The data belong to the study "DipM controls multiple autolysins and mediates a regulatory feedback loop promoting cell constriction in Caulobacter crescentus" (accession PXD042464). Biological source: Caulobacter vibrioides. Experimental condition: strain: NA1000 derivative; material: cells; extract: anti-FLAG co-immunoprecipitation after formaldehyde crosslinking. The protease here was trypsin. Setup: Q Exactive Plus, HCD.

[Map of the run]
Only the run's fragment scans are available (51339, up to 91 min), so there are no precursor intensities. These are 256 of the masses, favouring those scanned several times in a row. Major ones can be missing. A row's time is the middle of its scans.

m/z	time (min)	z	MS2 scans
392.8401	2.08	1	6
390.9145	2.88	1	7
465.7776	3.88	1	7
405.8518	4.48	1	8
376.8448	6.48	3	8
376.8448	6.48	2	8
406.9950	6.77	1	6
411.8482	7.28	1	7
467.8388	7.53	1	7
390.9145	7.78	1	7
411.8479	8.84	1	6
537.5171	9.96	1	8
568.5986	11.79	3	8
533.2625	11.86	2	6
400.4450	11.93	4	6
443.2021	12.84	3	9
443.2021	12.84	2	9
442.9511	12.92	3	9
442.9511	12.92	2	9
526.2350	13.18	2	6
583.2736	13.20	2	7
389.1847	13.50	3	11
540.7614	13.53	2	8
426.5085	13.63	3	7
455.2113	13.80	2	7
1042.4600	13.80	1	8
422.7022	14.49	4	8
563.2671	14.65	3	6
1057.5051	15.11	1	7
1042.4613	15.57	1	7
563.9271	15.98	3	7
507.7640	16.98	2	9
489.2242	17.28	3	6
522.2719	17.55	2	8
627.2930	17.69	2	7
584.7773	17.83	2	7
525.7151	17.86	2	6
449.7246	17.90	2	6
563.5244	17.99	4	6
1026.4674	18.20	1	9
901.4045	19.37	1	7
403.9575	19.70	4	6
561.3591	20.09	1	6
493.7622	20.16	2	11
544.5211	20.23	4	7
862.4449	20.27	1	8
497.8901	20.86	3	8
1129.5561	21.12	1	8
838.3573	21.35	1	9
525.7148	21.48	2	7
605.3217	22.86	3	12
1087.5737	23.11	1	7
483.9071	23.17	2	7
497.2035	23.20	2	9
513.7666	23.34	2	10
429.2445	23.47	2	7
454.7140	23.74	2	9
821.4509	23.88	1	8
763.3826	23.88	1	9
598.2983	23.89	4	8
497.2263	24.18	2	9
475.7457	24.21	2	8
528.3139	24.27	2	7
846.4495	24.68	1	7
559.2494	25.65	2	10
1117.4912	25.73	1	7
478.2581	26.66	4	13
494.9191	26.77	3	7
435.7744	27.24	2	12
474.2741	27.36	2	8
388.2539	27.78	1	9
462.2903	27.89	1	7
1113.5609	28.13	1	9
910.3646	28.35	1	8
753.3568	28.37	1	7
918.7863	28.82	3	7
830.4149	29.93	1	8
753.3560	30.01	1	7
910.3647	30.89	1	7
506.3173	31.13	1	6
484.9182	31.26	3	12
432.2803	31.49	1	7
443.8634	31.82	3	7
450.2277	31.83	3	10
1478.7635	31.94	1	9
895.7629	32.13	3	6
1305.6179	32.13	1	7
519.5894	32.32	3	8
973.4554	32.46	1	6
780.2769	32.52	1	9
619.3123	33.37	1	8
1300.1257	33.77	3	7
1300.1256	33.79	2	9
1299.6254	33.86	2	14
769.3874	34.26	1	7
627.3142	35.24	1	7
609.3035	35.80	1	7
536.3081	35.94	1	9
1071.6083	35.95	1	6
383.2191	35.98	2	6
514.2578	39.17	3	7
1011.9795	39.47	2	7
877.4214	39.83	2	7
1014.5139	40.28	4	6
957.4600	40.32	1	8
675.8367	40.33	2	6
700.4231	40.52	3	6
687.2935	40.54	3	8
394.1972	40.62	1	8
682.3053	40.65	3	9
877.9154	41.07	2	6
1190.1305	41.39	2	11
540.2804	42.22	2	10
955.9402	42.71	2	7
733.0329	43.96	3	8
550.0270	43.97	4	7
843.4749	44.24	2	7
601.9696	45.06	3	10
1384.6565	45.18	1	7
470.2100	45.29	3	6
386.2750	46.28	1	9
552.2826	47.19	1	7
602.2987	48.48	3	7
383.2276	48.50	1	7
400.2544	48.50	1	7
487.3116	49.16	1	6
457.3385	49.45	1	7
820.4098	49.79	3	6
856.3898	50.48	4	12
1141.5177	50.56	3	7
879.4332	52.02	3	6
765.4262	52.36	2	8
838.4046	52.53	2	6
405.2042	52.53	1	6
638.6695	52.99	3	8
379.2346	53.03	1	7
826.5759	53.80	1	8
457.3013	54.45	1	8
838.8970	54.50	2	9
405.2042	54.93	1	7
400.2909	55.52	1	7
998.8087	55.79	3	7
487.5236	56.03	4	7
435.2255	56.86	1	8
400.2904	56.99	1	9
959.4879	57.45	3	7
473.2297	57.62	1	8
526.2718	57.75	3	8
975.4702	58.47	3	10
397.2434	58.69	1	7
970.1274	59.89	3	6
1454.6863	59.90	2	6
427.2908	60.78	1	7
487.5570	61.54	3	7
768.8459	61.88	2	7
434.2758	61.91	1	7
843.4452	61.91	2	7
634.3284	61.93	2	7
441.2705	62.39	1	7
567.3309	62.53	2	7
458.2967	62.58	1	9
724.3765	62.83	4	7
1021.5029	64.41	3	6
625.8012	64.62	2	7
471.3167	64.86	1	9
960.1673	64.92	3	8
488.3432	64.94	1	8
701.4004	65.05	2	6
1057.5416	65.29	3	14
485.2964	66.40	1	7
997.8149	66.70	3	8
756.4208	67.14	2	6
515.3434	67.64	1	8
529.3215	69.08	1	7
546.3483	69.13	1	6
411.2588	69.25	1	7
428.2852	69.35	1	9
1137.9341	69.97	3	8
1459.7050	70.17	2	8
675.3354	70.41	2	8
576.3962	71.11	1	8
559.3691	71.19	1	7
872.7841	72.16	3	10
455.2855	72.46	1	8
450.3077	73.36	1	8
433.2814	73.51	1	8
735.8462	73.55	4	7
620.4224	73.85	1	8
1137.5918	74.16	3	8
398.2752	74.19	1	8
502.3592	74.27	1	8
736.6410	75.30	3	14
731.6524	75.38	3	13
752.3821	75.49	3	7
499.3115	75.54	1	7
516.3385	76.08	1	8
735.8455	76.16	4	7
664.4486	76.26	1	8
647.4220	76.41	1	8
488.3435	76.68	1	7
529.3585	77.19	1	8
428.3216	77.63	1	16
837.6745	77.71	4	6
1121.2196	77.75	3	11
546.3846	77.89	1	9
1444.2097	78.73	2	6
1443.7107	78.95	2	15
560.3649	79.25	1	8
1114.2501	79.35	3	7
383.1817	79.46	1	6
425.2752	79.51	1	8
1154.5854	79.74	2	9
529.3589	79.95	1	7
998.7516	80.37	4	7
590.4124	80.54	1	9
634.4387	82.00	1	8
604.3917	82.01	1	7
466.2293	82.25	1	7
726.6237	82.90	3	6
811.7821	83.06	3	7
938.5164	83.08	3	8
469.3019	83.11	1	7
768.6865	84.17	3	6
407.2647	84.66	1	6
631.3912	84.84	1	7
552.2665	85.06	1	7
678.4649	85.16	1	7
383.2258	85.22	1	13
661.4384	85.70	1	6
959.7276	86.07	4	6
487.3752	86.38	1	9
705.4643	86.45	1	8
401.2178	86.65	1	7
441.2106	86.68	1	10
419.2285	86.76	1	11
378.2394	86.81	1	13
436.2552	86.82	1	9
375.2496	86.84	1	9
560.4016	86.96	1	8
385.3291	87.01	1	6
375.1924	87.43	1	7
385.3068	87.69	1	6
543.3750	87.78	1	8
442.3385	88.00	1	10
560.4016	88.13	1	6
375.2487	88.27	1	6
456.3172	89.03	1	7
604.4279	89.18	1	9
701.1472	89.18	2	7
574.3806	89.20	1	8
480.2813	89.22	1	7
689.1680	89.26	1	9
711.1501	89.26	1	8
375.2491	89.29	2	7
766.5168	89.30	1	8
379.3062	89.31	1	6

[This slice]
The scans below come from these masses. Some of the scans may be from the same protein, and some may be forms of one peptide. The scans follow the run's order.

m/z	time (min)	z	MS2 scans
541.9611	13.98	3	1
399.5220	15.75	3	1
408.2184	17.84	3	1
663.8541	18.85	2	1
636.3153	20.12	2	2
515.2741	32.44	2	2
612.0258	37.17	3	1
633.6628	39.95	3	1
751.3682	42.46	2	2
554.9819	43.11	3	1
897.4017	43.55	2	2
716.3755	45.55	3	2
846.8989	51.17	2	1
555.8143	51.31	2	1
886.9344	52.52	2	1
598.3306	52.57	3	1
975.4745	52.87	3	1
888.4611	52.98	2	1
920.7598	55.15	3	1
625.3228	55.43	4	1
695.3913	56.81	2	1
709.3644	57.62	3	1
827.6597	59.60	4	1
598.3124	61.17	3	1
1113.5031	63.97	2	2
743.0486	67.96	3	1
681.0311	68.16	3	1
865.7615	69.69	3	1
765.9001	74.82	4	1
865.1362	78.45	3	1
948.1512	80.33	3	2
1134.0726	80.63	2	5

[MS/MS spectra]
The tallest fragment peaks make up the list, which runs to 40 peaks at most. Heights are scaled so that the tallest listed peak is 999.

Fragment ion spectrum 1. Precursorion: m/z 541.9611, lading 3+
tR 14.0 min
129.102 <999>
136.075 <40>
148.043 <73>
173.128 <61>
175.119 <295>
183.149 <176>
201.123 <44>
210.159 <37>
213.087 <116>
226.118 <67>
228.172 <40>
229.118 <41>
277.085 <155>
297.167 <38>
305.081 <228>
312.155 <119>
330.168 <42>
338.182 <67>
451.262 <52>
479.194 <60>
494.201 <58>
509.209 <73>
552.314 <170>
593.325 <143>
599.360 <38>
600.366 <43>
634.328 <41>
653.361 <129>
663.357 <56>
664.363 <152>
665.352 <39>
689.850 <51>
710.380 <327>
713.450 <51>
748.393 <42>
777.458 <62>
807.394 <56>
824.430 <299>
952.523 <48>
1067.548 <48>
Peaks accounted for: y1 +R = 175.119; y2 +Y = 338.182; y3 +L = 451.262; y4 +T = 552.314; y5 +T = 653.361; y6 +G = 710.380; y7 +N = 824.430; y8 +K = 952.523; y9 +D = 1067.548; y11++ +TV = 634.328; y13++ +VE = 748.393; b2 +KV = 228.172; y7-NH3 = 807.394; y12-H2O++ = 689.850; b2-H2O = 210.159; int VET-H2O = 312.155; int VET = 330.168; imm(Y) = 136.075
Putative peptide: KVETVDKNGTTLYR - very high, 99%

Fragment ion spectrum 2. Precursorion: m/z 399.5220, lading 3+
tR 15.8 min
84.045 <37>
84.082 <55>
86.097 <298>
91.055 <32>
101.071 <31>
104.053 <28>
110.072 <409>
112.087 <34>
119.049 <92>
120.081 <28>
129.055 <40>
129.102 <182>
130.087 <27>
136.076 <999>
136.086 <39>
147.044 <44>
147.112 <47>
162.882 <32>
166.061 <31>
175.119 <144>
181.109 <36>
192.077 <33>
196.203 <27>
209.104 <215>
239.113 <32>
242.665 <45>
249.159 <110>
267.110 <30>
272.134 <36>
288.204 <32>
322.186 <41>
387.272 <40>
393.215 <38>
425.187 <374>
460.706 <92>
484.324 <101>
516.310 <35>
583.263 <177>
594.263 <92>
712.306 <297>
Peaks accounted for: y1 +R = 175.119; y4 +YMN = 583.263; y5 +E = 712.306; y6++ +H = 425.187; y7++ +A = 460.706; y2-NH3 = 272.134; a2 = 249.159; int AH-CO = 181.109; int AH = 209.104; int HE-CO = 239.113; int HE = 267.110; int LAH = 322.186; imm(E-H2O) = 84.045; imm(L/I) = 86.097; imm(M) = 104.053; imm(H) = 110.072; imm(R-NH3) = 112.087; imm(Y) = 136.076
Putative peptide: YLAHEYMNR - very high, 99%

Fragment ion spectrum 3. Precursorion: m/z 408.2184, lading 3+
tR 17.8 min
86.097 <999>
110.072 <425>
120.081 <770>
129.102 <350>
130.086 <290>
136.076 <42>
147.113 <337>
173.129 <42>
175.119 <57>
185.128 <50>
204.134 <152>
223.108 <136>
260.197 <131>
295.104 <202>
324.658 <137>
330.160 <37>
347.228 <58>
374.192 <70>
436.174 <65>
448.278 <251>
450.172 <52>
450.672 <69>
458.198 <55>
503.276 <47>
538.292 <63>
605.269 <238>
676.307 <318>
Peaks accounted for: y1 +K = 147.113; y2 +L = 260.197; y3 +S = 347.228; y4 +T = 448.278; y10++ = 538.292; b5 = 605.269; b6 +A = 676.307; y1-H2O = 129.102; y1-NH3 = 130.086; int ERGD = 458.198; imm(L/I) = 86.097; imm(F) = 120.081
Putative peptide: FERGDAVTSLK - very high, 99%

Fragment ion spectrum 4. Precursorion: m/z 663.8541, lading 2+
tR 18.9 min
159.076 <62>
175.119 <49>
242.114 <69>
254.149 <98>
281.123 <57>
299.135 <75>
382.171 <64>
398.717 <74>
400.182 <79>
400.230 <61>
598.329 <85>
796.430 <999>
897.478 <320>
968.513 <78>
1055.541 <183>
Peaks accounted for: y1 +R = 175.119; y4 +PGA = 400.230; y6 +PT = 598.329; y8 +PT = 796.430; y8++ = 398.717; y9 +T = 897.478; y10 +A = 968.513; y11 +S = 1055.541; b2 +GT = 159.076; b3-H2O = 254.149
Putative peptide: GTISATPTPTPGAR - very high, 99%

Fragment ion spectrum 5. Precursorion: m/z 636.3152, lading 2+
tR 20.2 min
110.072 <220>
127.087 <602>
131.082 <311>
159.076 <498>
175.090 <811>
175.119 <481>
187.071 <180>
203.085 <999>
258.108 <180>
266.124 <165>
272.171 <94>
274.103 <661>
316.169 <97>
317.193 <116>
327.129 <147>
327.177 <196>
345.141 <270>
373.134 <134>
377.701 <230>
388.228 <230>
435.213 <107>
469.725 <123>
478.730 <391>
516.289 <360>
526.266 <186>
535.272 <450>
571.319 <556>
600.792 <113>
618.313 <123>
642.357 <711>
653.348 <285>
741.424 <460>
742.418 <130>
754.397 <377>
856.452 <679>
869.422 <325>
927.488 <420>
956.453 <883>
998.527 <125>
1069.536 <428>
Peaks accounted for: y1 +R = 175.119; y5 = 571.319; y6 +A = 642.357; y7 +V = 741.424; y8 +D = 856.452; y9 +A = 927.488; y10 +A = 998.527; b2 +SA = 159.076; b3 +D = 274.103; b4 +A = 345.141; b4-H2O = 327.129; a2 = 131.082; int ADA = 258.108; int DAAD = 373.134
Putative peptide: SADAADVAPAVER - very high, 99%

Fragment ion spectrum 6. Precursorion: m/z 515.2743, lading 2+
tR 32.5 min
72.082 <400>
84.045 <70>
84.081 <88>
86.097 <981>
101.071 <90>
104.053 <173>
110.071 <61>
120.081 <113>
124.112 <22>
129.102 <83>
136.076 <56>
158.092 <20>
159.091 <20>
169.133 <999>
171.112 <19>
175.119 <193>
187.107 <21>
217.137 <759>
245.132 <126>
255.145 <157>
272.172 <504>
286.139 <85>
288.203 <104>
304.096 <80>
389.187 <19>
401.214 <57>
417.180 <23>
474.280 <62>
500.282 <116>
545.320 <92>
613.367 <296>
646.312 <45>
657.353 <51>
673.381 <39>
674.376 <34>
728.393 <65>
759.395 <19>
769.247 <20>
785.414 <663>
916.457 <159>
Peaks accounted for: y1 +R = 175.119; y2 +P = 272.172; y3 +E = 401.214; y4 +V = 500.282; y5 +L = 613.367; y6 +D = 728.393; y7 +G = 785.414; y8 +M = 916.457; b2 +LM = 245.132; b4 +GD = 417.180; y1-NH3 = 158.092; y2-NH3 = 255.145; a2 = 217.137; a4 = 389.187; int GDL = 286.139; int MGD = 304.096; imm(V) = 72.082; imm(E-H2O) = 84.045; imm(L/I) = 86.097; imm(M) = 104.053
Putative peptide: LMGDLVEPR - very high, 99%

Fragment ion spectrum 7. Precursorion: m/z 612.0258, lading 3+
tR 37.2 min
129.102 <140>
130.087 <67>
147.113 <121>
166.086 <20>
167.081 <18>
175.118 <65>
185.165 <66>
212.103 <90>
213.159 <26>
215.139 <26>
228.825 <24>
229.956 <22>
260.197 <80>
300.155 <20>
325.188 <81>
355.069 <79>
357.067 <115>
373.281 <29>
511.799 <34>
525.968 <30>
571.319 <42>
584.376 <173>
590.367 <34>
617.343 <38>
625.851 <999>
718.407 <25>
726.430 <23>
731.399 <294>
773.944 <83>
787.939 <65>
Peaks accounted for: y1 +K = 147.113; y2 +L = 260.197; y3 +L = 373.281; y5 +PN = 584.376; b9++ = 511.799; b11++ +ID = 625.851; b13++ +PN = 731.399; b14++ +L = 787.939; y1-H2O = 129.102; y1-NH3 = 130.087; y14-H2O++ = 773.944; b11-NH3++ = 617.343; int PN = 212.103; int PNL = 325.188
Putative peptide: RLRPGSQLNIDPNLLK - high, 90%

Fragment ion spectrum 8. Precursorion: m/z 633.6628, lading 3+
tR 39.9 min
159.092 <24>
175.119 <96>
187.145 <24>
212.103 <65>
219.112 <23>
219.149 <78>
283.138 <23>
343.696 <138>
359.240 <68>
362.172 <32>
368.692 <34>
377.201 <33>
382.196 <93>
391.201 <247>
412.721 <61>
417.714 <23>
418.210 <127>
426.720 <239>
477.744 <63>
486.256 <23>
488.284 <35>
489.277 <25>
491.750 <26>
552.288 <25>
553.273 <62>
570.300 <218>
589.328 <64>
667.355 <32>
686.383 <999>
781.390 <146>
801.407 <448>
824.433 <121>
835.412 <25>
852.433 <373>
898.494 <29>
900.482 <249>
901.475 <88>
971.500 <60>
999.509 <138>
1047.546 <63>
Peaks accounted for: y1 +R = 175.119; y3 +LA = 359.240; y4 +E = 488.284; y5 +T = 589.328; y6 +P = 686.383; y6++ = 343.696; y7 +D = 801.407; y8 +V = 900.482; y9 +F = 1047.546; b5 = 570.300; b6 +P = 667.355; b7 +N = 781.390; b7++ = 391.201; b8 +A = 852.433; b8++ = 426.720; b9 +F = 999.509; b5-H2O = 552.288; b5-NH3 = 553.273; b7-H2O++ = 382.196; b8-NH3 = 835.412; b8-H2O++ = 417.714; b8-NH3++ = 418.210; a8 = 824.433; a9 = 971.500; int PN = 212.103; int AF = 219.112; int PNA = 283.138; int FVD = 362.172
Putative peptide: QLRGDPNAFVDPTELAR - very high, 99%

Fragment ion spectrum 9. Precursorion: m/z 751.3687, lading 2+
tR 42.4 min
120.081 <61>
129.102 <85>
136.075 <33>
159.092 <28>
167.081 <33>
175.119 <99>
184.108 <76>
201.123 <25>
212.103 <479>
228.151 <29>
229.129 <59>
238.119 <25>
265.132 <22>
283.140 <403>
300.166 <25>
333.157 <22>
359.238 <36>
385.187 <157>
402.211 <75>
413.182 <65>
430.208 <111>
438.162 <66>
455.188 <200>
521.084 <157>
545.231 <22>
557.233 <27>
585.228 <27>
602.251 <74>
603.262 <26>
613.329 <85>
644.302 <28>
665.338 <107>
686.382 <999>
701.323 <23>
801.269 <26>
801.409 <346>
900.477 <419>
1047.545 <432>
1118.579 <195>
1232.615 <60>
Relative to scan 8, this peptide measures about 397.24 Da lighter. Shared peaks include that scan's y1, y3, y6, y7, y8 and y9. Shifted by that mass: scan 8's b8 to 455.188 (b5 here), b9 to 602.251 (b6 here).
Peaks accounted for: y1 +R = 175.119; y3 +LA = 359.238; y6 +PTE = 686.382; y7 +D = 801.409; y8 +V = 900.477; y9 +F = 1047.545; y10 +A = 1118.579; y11 +N = 1232.615; y12++ +P = 665.338; b5 = 455.188; b6 +F = 602.251; b7 +V = 701.323; y2-NH3 = 229.129; b5-NH3 = 438.162; b6-NH3 = 585.228; int PN-CO = 184.108; int PN = 212.103; int PNA = 283.140; int NAF = 333.157; int PNAF = 430.208; int PNAFVD = 644.302; imm(F) = 120.081
Putative peptide: GDPNAFVDPTELAR - very high, 99%

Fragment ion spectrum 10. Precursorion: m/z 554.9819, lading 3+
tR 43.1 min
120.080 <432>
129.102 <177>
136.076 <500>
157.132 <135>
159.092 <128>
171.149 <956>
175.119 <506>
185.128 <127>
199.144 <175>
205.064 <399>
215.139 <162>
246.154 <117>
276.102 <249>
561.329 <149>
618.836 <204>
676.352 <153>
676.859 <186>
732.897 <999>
Peaks accounted for: y1 +R = 175.119; y10++ = 561.329; y11++ +D = 618.836; y12++ +D = 676.352; y13++ +L = 732.897; b2 +VV = 199.144; a2 = 171.149; y12++ isotope = 676.859
Putative peptide: VVLDDVLLHAADARR - high, 90%

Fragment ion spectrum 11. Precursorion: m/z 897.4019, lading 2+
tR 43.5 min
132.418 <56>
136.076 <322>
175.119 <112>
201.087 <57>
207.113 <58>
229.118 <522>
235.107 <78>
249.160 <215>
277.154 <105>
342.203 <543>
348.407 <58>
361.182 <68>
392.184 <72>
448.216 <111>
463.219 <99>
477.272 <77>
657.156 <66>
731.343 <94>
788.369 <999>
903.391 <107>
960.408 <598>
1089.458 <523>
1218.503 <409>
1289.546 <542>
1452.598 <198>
Peaks accounted for: y1 +R = 175.119; y3 +GE = 361.182; y4 +S = 448.216; y6 +PW = 731.343; y7 +G = 788.369; y8 +D = 903.391; y9 +G = 960.408; y10 +E = 1089.458; y11 +E = 1218.503; y12 +A = 1289.546; y13 +Y = 1452.598; b2 +LD = 229.118; b3 +L = 342.203; int AE = 201.087; int YA-CO = 207.113; int YA = 235.107; int LY-CO = 249.160; int LY = 277.154; int DLY = 392.184; int DLYA = 463.219; imm(Y) = 136.076
Putative peptide: LDLYAEEGDGPWSGER - very high, 99%

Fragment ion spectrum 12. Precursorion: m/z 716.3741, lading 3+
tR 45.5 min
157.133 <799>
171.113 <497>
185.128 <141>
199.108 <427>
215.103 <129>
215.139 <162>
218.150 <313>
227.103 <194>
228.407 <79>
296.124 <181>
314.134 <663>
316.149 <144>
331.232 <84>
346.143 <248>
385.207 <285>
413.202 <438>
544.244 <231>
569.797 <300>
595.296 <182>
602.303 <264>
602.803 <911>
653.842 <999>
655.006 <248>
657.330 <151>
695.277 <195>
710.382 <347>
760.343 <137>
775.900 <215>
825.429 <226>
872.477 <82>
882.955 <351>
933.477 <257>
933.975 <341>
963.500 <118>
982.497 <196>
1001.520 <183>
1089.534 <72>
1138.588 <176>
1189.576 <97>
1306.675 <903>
Peaks accounted for: y2 +AK = 218.150; y3 +L = 331.232; y8 = 872.477; y9 +E = 1001.520; y10 +H = 1138.588; y10++ = 569.797; y12 +PA = 1306.675; y12++ = 653.842; y13++ +L = 710.382; y14++ +M = 775.900; y15++ +V = 825.429; y16++ +D = 882.955; y17++ +T = 933.477; y18+++ +P = 655.006; b2 +AI = 185.128; a2 = 157.133; int PT-CO = 171.113; int PT = 199.108; int DV = 215.103; int PTD-H2O = 296.124; int PTD = 314.134; int TDV = 316.149; int DVM = 346.143; int PTDV = 413.202; int PTDVM = 544.244; int PTDVML = 657.330; y17++ isotope = 933.975
Putative peptide: AIPTDVMLPAHEEQGNLLAK - very high, 99%

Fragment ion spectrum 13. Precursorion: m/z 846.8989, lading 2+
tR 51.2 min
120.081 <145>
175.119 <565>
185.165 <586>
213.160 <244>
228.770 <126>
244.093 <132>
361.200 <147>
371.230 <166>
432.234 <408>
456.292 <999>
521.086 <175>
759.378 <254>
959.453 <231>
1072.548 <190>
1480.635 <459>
Peaks accounted for: y1 +R = 175.119; y4 +PAL = 456.292; y7 +GMD = 759.378; y9 +EA = 959.453; y10 +I = 1072.548; b3 +GAD = 244.093; imm(F) = 120.081
Putative peptide: GADFTEIEAGMDPALR - high, 90%

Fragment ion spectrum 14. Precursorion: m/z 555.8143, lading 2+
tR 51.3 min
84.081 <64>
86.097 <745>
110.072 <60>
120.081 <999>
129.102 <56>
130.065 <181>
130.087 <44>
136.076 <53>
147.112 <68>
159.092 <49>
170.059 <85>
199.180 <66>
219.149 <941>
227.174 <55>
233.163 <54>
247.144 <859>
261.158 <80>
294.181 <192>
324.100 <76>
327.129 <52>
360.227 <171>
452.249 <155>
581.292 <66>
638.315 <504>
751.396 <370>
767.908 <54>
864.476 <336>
Peaks accounted for: y1 +K = 147.112; y2 +F = 294.181; y4 +SA = 452.249; y5 +E = 581.292; y6 +G = 638.315; y7 +I = 751.396; y8 +L = 864.476; b2 +VF = 247.144; b3 +L = 360.227; y1-H2O = 129.102; y1-NH3 = 130.087; a2 = 219.149; int LI-CO = 199.180; int LI = 227.174; int FL-CO = 233.163; int FL = 261.158; imm(K-NH3) = 84.081; imm(L/I) = 86.097; imm(F) = 120.081
Putative peptide: VFLIGESAFK - very high, 99%

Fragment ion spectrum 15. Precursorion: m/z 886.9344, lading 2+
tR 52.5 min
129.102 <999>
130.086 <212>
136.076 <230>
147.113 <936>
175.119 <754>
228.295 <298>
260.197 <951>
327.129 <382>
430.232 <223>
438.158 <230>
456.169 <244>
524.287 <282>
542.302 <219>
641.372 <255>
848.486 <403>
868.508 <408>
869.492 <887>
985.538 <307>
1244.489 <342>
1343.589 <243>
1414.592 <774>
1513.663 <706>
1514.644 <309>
Peaks accounted for: y1 +K = 147.113; y2 +L = 260.197; y8 = 848.486; y9 +H = 985.538; b3 +[Gln->pyro-Glu]-QQS = 327.129; b4 +E = 456.169; b11 = 1244.489; b13 +VA = 1414.592; b14 +V = 1513.663; y1-H2O = 129.102; y1-NH3 = 130.086; b4-H2O = 438.158
Putative peptide: [Gln->pyro-Glu]-QQSEANFHGFDVAVLK - very high, 99%

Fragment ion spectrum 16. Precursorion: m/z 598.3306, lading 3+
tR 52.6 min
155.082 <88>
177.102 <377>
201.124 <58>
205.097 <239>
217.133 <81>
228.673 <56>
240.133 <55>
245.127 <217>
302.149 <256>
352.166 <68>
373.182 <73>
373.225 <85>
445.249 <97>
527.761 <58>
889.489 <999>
Peaks accounted for: y7 = 889.489; y7++ = 445.249; b2 +GF = 205.097; b4-H2O = 373.182; a2 = 177.102; int GP = 155.082; int SL = 201.124; int PF-CO = 217.133; int PF = 245.127; int GPF = 302.149
Putative peptide: GFVSLGPFVPYTKPQR - low, 60%

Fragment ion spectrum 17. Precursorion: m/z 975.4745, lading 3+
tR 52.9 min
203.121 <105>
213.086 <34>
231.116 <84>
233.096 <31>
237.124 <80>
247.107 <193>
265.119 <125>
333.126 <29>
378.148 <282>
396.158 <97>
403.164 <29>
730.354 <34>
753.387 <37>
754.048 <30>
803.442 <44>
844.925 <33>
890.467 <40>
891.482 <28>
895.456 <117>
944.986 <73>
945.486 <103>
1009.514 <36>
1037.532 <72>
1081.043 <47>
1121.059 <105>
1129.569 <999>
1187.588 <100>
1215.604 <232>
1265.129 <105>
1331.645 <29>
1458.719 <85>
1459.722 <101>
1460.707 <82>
Peaks accounted for: y15++ = 844.925; y16++ +T = 895.456; y17++ +V = 944.986; y19++ +GQ = 1037.532; y20++ +S = 1081.043; y21++ +P = 1129.569; y23++ +GD = 1215.604; y24++ +V = 1265.129; b2 +YT = 265.119; b3 +M = 396.158; y21-NH3++ = 1121.059; b2-H2O = 247.107; b3-H2O = 378.148; a2 = 237.124; int MV-CO = 203.121; int DP = 213.086; int MV = 231.116; int TM = 233.096; int MVGD = 403.164; y17++ isotope = 945.486
Putative peptide: YTMVGDPSGQVTNNFEIMRPGVGLADR - high, 90%

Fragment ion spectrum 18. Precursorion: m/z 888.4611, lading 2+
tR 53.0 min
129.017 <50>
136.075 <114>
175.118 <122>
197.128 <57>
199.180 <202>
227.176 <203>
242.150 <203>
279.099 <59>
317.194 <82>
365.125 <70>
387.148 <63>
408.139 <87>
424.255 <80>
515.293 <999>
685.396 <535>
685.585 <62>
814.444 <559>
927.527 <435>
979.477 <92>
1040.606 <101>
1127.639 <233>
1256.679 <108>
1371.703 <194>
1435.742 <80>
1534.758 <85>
Peaks accounted for: y1 +R = 175.118; y3 +AA = 317.194; y5 +PT = 515.293; y7 +GI = 685.396; y8 +E = 814.444; y9 +L = 927.527; y10 +L = 1040.606; y11 +S = 1127.639; y12 +E = 1256.679; y13 +D = 1371.703; y14 +Y = 1534.758; b3 +AAV = 242.150; int LL-CO = 199.180; int LL = 227.176; int YD = 279.099; int YDE = 408.139; imm(Y) = 136.075
Putative peptide: AAVYDESLLEGIPTAAR - very high, 99%

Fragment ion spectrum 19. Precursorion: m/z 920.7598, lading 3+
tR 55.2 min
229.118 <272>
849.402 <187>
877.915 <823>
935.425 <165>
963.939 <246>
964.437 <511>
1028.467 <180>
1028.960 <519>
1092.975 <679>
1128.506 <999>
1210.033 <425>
Peaks accounted for: y15++ = 849.402; y16++ +G = 877.915; y17++ +D = 935.425; y18++ +G = 963.939; y19++ +E = 1028.467; y20++ +E = 1092.975; y21++ +A = 1128.506; y22++ +Y = 1210.033; b2 +LD = 229.118; y18++ isotope = 964.437
Putative peptide: LDLYAEEGDGPWSGERGDTGFVFSR - high, 90%

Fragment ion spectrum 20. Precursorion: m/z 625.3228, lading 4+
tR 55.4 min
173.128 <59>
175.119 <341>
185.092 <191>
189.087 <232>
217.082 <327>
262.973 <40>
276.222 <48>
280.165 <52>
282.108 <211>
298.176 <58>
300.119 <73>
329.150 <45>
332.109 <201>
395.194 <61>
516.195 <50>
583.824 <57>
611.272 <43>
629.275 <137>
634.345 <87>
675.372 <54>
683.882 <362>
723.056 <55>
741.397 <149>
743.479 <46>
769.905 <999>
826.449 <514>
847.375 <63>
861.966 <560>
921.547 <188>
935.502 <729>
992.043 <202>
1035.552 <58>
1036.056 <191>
Peaks accounted for: y1 +R = 175.119; y9++ = 583.824; y10++ +T = 634.345; y11++ +V = 683.882; y12++ +D = 741.397; y13++ +G = 769.905; y14++ +I = 826.449; y15++ +A = 861.966; y16++ +F = 935.502; y17++ +I = 992.043; y18++ +S = 1035.552; y19+++ +P = 723.056; b2 +TD = 217.082; b3 +D = 332.109; b5 +PS = 516.195; b6 +I = 629.275; b8 +FA = 847.375; y11-NH3++ = 675.372; b6-H2O = 611.272; a2 = 189.087; int PS = 185.092; int PSI-H2O = 280.165; int DPS-H2O = 282.108; int PSI = 298.176; int DPS = 300.119
Putative peptide: TDDPSIFAIGDVTHRPLPLYDR - very high, 99%

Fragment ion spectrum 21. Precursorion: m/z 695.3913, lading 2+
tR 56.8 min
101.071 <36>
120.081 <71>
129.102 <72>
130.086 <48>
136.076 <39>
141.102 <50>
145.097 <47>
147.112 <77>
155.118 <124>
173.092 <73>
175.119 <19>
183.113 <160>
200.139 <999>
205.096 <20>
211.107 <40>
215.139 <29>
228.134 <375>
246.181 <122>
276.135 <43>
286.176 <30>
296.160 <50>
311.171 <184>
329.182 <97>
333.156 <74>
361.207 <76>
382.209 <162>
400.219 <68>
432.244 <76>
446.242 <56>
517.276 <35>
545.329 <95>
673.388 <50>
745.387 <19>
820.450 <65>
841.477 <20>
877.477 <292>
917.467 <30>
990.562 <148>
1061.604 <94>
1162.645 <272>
Peaks accounted for: y1 +K = 147.112; y2 +V = 246.181; y3 +D = 361.207; y4 +A = 432.244; y5 +L = 545.329; y6 +Q = 673.388; y7 +F = 820.450; y8 +G = 877.477; y9 +L = 990.562; y10 +A = 1061.604; y11 +T = 1162.645; b2 +NI = 228.134; b3 +T = 329.182; b4 +A = 400.219; y1-H2O = 129.102; y1-NH3 = 130.086; b2-NH3 = 211.107; b3-H2O = 311.171; b4-H2O = 382.209; a2 = 200.139; int TA-CO = 145.097; int TA = 173.092; int GF = 205.096; int IT = 215.139; int FQ = 276.135; int ITA = 286.176; int GFQ = 333.156; int LGFQ = 446.242; imm(Q) = 101.071; imm(F) = 120.081
Putative peptide: NITALGFQLADVK - very high, 99%

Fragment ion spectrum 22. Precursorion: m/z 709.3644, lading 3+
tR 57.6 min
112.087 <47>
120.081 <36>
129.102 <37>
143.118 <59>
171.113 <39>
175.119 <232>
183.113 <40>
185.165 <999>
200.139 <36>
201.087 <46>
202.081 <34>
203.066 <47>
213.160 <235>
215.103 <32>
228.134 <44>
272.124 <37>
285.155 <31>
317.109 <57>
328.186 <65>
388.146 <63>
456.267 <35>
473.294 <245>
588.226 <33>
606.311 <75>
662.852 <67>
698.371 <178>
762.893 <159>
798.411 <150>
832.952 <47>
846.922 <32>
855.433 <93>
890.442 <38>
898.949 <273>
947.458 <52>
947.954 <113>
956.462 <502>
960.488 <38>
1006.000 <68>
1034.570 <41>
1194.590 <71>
Peaks accounted for: nothing assigned
Putative peptide: none found

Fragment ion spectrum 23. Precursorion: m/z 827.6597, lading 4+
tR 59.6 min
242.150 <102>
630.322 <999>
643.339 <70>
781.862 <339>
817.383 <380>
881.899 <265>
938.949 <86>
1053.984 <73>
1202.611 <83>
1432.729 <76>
Peaks accounted for: y10++ = 630.322; y13++ +GMD = 781.862; y14++ +A = 817.383; y15++ +E = 881.899; b3 +AVA = 242.150; b14 = 1432.729; b13-H2O++ = 643.339
Putative peptide: AVALLTDKGADFTEIEAGMDPALRQEMMQR - low, 60%

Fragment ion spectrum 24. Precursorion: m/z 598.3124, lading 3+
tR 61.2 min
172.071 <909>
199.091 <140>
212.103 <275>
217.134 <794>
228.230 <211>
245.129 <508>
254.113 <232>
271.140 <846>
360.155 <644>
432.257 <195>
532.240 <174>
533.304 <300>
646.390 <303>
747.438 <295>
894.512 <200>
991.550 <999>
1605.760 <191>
Peaks accounted for: y4 = 432.257; y5 +T = 533.304; y6 +I = 646.390; y7 +T = 747.438; y8 +F = 894.512; y9 +P = 991.550; b2 +NG = 172.071; b3 +V = 271.140; b3-NH3 = 254.113; int PF-CO = 217.134; int PF = 245.129; int PFD = 360.155; int PFDTA = 532.240
Putative peptide: NGVPFDTAPFTITSGIR - very high, 99%

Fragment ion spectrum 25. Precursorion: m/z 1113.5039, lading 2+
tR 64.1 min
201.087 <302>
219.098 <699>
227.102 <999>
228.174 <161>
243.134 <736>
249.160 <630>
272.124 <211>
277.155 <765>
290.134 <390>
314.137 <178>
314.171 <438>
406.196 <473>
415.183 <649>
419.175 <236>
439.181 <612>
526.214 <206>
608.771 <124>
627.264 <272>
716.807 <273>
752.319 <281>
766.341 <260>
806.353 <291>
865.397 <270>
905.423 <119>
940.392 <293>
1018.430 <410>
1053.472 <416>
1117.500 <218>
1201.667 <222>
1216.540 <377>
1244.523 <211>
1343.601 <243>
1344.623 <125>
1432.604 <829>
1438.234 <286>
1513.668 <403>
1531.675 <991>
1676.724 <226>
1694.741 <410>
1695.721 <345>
Peaks accounted for: y2 +AE = 219.098; y3 +A = 290.134; y4 +E = 419.175; b4 = 415.183; b6 +PD = 627.264; b9 +PSE = 940.392; b10 +L = 1053.472; b11 +Y = 1216.540; b13 +TD = 1432.604; b14 +V = 1531.675; b15 +Y = 1694.741; y2-H2O = 201.087; y3-H2O = 272.124; b14-H2O = 1513.668; b15-H2O = 1676.724; int PE = 227.102; int EL = 243.134; int LY-CO = 249.160; int LY = 277.155; int SPE = 314.137; int LEA = 314.171; int ELY = 406.196; int PEPD = 439.181; int PDPSE = 526.214
Putative peptide: TSPEPDPSELYTDVYLEAAE - very high, 99%

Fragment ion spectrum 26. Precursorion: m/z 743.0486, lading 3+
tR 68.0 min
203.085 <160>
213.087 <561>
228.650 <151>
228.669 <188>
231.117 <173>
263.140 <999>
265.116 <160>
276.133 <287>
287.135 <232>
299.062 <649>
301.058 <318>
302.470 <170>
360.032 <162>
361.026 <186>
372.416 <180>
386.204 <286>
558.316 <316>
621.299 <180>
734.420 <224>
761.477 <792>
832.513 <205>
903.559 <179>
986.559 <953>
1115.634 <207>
Peaks accounted for: y7 = 761.477; y8 +A = 832.513; y9 +A = 903.559; y11 +PD = 1115.634; y11++ = 558.316; b3 +AGF = 276.133; b6-H2O = 621.299
Putative peptide: AGFVTYVMAGDPDAATTLSVLK - low, 60%

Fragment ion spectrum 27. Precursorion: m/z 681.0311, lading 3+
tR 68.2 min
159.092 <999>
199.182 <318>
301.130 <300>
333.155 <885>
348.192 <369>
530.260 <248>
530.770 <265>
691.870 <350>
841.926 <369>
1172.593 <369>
Peaks accounted for: b10++ = 530.260; b11 +L = 1172.593; b13++ +PI = 691.870; b15++ +WN = 841.926; int WN = 301.130; imm(W) = 159.092
Putative peptide: AQATHWGAHVLPIWNALGV - low, 60%

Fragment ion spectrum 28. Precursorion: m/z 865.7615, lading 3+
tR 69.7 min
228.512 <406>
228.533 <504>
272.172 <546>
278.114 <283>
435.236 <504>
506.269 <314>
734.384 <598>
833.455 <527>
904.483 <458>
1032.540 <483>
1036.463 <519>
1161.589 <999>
Peaks accounted for: y2 +PR = 272.172; y3 +Y = 435.236; y4 +A = 506.269; y6 +VE = 734.384; y7 +V = 833.455; y8 +A = 904.483; y9 +Q = 1032.540; y10 +E = 1161.589; b10 = 1036.463
Putative peptide: HLANEVDADAVDALEQAVVEAYPR - high, 90%

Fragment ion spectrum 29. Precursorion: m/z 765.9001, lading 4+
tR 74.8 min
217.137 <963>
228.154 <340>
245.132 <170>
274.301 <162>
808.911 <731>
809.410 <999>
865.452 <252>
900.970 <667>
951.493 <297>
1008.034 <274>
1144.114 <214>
Peaks accounted for: y15++ = 808.911; y16++ +L = 865.452; y17++ +A = 900.970; y18++ +T = 951.493; y19++ +I = 1008.034; b2 +ML = 245.132; a2 = 217.137; y15++ isotope = 809.410
Putative peptide: MLSSDQIGTLITALGAGIGRDDFNPDKVR - low, 60%

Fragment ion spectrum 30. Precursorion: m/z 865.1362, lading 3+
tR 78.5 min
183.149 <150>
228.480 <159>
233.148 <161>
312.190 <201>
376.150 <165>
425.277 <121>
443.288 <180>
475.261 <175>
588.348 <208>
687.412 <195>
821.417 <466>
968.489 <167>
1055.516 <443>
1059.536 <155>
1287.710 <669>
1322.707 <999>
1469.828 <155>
Peaks accounted for: y5 = 475.261; y6 +L = 588.348; y7 +V = 687.412; y12 = 1322.707; b11 = 1059.536; int PYD = 376.150
Putative peptide: SDKTVALASGEVIPYDFLVLATGAR - low, 60%

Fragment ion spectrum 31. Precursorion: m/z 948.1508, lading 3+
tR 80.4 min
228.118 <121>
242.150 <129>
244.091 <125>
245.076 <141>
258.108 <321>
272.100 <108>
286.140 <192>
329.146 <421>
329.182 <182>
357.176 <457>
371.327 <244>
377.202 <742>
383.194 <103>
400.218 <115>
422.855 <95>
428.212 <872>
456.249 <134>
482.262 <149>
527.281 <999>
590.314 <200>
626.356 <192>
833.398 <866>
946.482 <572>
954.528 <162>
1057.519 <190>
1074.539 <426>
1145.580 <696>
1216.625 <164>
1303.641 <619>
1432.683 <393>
Peaks accounted for: y3 +TEK = 377.202; y5 +NV = 590.314; y7 +NE = 833.398; y8 +L = 946.482; y9 +Q = 1074.539; y10 +A = 1145.580; y11 +A = 1216.625; y12 +S = 1303.641; y13 +E = 1432.683; b3 +VAD = 286.140; b4 +A = 357.176; b5 +A = 428.212; b6 +V = 527.281; b7 +V = 626.356; b11 = 954.528; y9-NH3 = 1057.519; a4 = 329.182; a5 = 400.218; int QL = 242.150; int NE = 244.091; int DE = 245.076; int ADA = 258.108; int ADAA = 329.146
Putative peptide: VADAAVVGSALVDEIESAAQLNENVTEK - very high, 99%

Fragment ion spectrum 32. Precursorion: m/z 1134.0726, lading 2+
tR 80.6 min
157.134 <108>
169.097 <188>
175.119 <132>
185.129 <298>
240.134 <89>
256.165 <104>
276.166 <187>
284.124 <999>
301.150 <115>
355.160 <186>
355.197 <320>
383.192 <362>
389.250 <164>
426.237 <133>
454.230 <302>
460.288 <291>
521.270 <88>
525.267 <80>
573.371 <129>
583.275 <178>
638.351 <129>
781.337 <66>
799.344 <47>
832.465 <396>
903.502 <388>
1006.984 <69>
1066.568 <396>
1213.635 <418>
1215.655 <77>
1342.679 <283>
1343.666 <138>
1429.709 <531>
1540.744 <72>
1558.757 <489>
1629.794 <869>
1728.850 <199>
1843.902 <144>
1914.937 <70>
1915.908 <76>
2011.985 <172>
Peaks accounted for: nothing assigned
Putative peptide: no reliable match

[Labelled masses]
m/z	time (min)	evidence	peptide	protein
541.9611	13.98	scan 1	KVETVDKNGTTLYR	ftsN
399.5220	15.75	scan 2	YLAHEYMNR	Methyltransferase (A0A0H3C8J9)
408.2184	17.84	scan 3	FERGDAVTSLK	gyrB
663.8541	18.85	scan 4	GTISATPTPTPGAR	Peptidoglycan binding domain/FecR protein (A0A0H3CEX3)
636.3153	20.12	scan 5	SADAADVAPAVER	trpA
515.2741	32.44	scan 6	LMGDLVEPR	gyrB
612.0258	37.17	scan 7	RLRPGSQLNIDPNLLK	Peptidoglycan binding domain/FecR protein (A0A0H3CEX3)
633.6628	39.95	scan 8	QLRGDPNAFVDPTELAR	Beta-lactamase, type II (A0A0H3C8I8)
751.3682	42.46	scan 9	GDPNAFVDPTELAR	Beta-lactamase, type II (A0A0H3C8I8)
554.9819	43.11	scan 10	VVLDDVLLHAADARR	gyrB
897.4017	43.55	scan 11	LDLYAEEGDGPWSGER	gyrB
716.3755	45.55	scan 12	AIPTDVMLPAHEEQGNLLAK	Beta-lactamase, type II (A0A0H3C8I8)
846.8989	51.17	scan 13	GADFTEIEAGMDPALR	Glutaredoxin (A0A0H3C4T7)
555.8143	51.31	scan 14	VFLIGESAFK	Gluconate kinase (A0A0H3C6T3)
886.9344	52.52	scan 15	[Gln->pyro-Glu]-QQSEANFHGFDVAVLK	glyQ
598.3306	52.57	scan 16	GFVSLGPFVPYTKPQR (uncertain)	Uncharacterized protein (A0A0H3C6K5), if the peptide is right
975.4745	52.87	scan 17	YTMVGDPSGQVTNNFEIMRPGVGLADR	Alkyl hydroperoxide reductase C (A0A0H3CDP2)
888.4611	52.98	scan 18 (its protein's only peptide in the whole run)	AAVYDESLLEGIPTAAR	Chemotaxis protein methyltransferase (A0A0H3C6W0) (rests on one peptide)
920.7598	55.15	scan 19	LDLYAEEGDGPWSGERGDTGFVFSR	gyrB
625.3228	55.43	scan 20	TDDPSIFAIGDVTHRPLPLYDR	Phenylpropionate dioxygenase ferredoxin reductase subunit (A0A0H3CFH7)
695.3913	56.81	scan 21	NITALGFQLADVK	Beta-lactamase, type II (A0A0H3C8I8)
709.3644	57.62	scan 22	no label	-
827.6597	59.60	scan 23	AVALLTDKGADFTEIEAGMDPALRQEMMQR (uncertain)	Glutaredoxin (A0A0H3C4T7), if the peptide is right
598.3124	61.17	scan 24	NGVPFDTAPFTITSGIR	glyA
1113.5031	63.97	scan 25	TSPEPDPSELYTDVYLEAAE	pdhA
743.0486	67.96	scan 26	AGFVTYVMAGDPDAATTLSVLK (uncertain)	trpA, if the peptide is right
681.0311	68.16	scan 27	AQATHWGAHVLPIWNALGV (uncertain)	Methyltransferase (A0A0H3C8J9), if the peptide is right
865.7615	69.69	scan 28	HLANEVDADAVDALEQAVVEAYPR	Oligoendopeptidase F (A0A0H3CEW3)
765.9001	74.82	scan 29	MLSSDQIGTLITALGAGIGRDDFNPDKVR (uncertain)	gyrB, if the peptide is right
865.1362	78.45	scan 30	SDKTVALASGEVIPYDFLVLATGAR (uncertain)	Phenylpropionate dioxygenase ferredoxin reductase subunit (A0A0H3CFH7), if the peptide is right
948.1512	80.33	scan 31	VADAAVVGSALVDEIESAAQLNENVTEK	trpA
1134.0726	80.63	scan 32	no label	-

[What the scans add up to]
- Scans 3, 6, 10, 11 and 19: 5 peptides of DNA gyrase subunit B (gyrB, B8GXQ0). These scans cover residues 150-160, 644-668, 677-691 and 782-790 of its 805 residues. Scan 29 may belong here too.
- Scans 4 and 7: 2 peptides of Peptidoglycan binding domain/FecR protein (CCNA_03435, A0A0H3CEX3). These scans cover residues 81-96 and 185-198 of its 457 residues.
- Scans 5 and 31: 2 peptides of Tryptophan synthase alpha chain (trpA, B8H661). These scans cover residues 189-201 and 228-255 of its 275 residues. Scan 26 may belong here too.
- Scans 8, 9, 12 and 21: 4 peptides of Beta-lactamase, type II (CCNA_02223, A0A0H3C8I8). These scans cover residues 78-90, 227-246 and 250-266 of its 289 residues.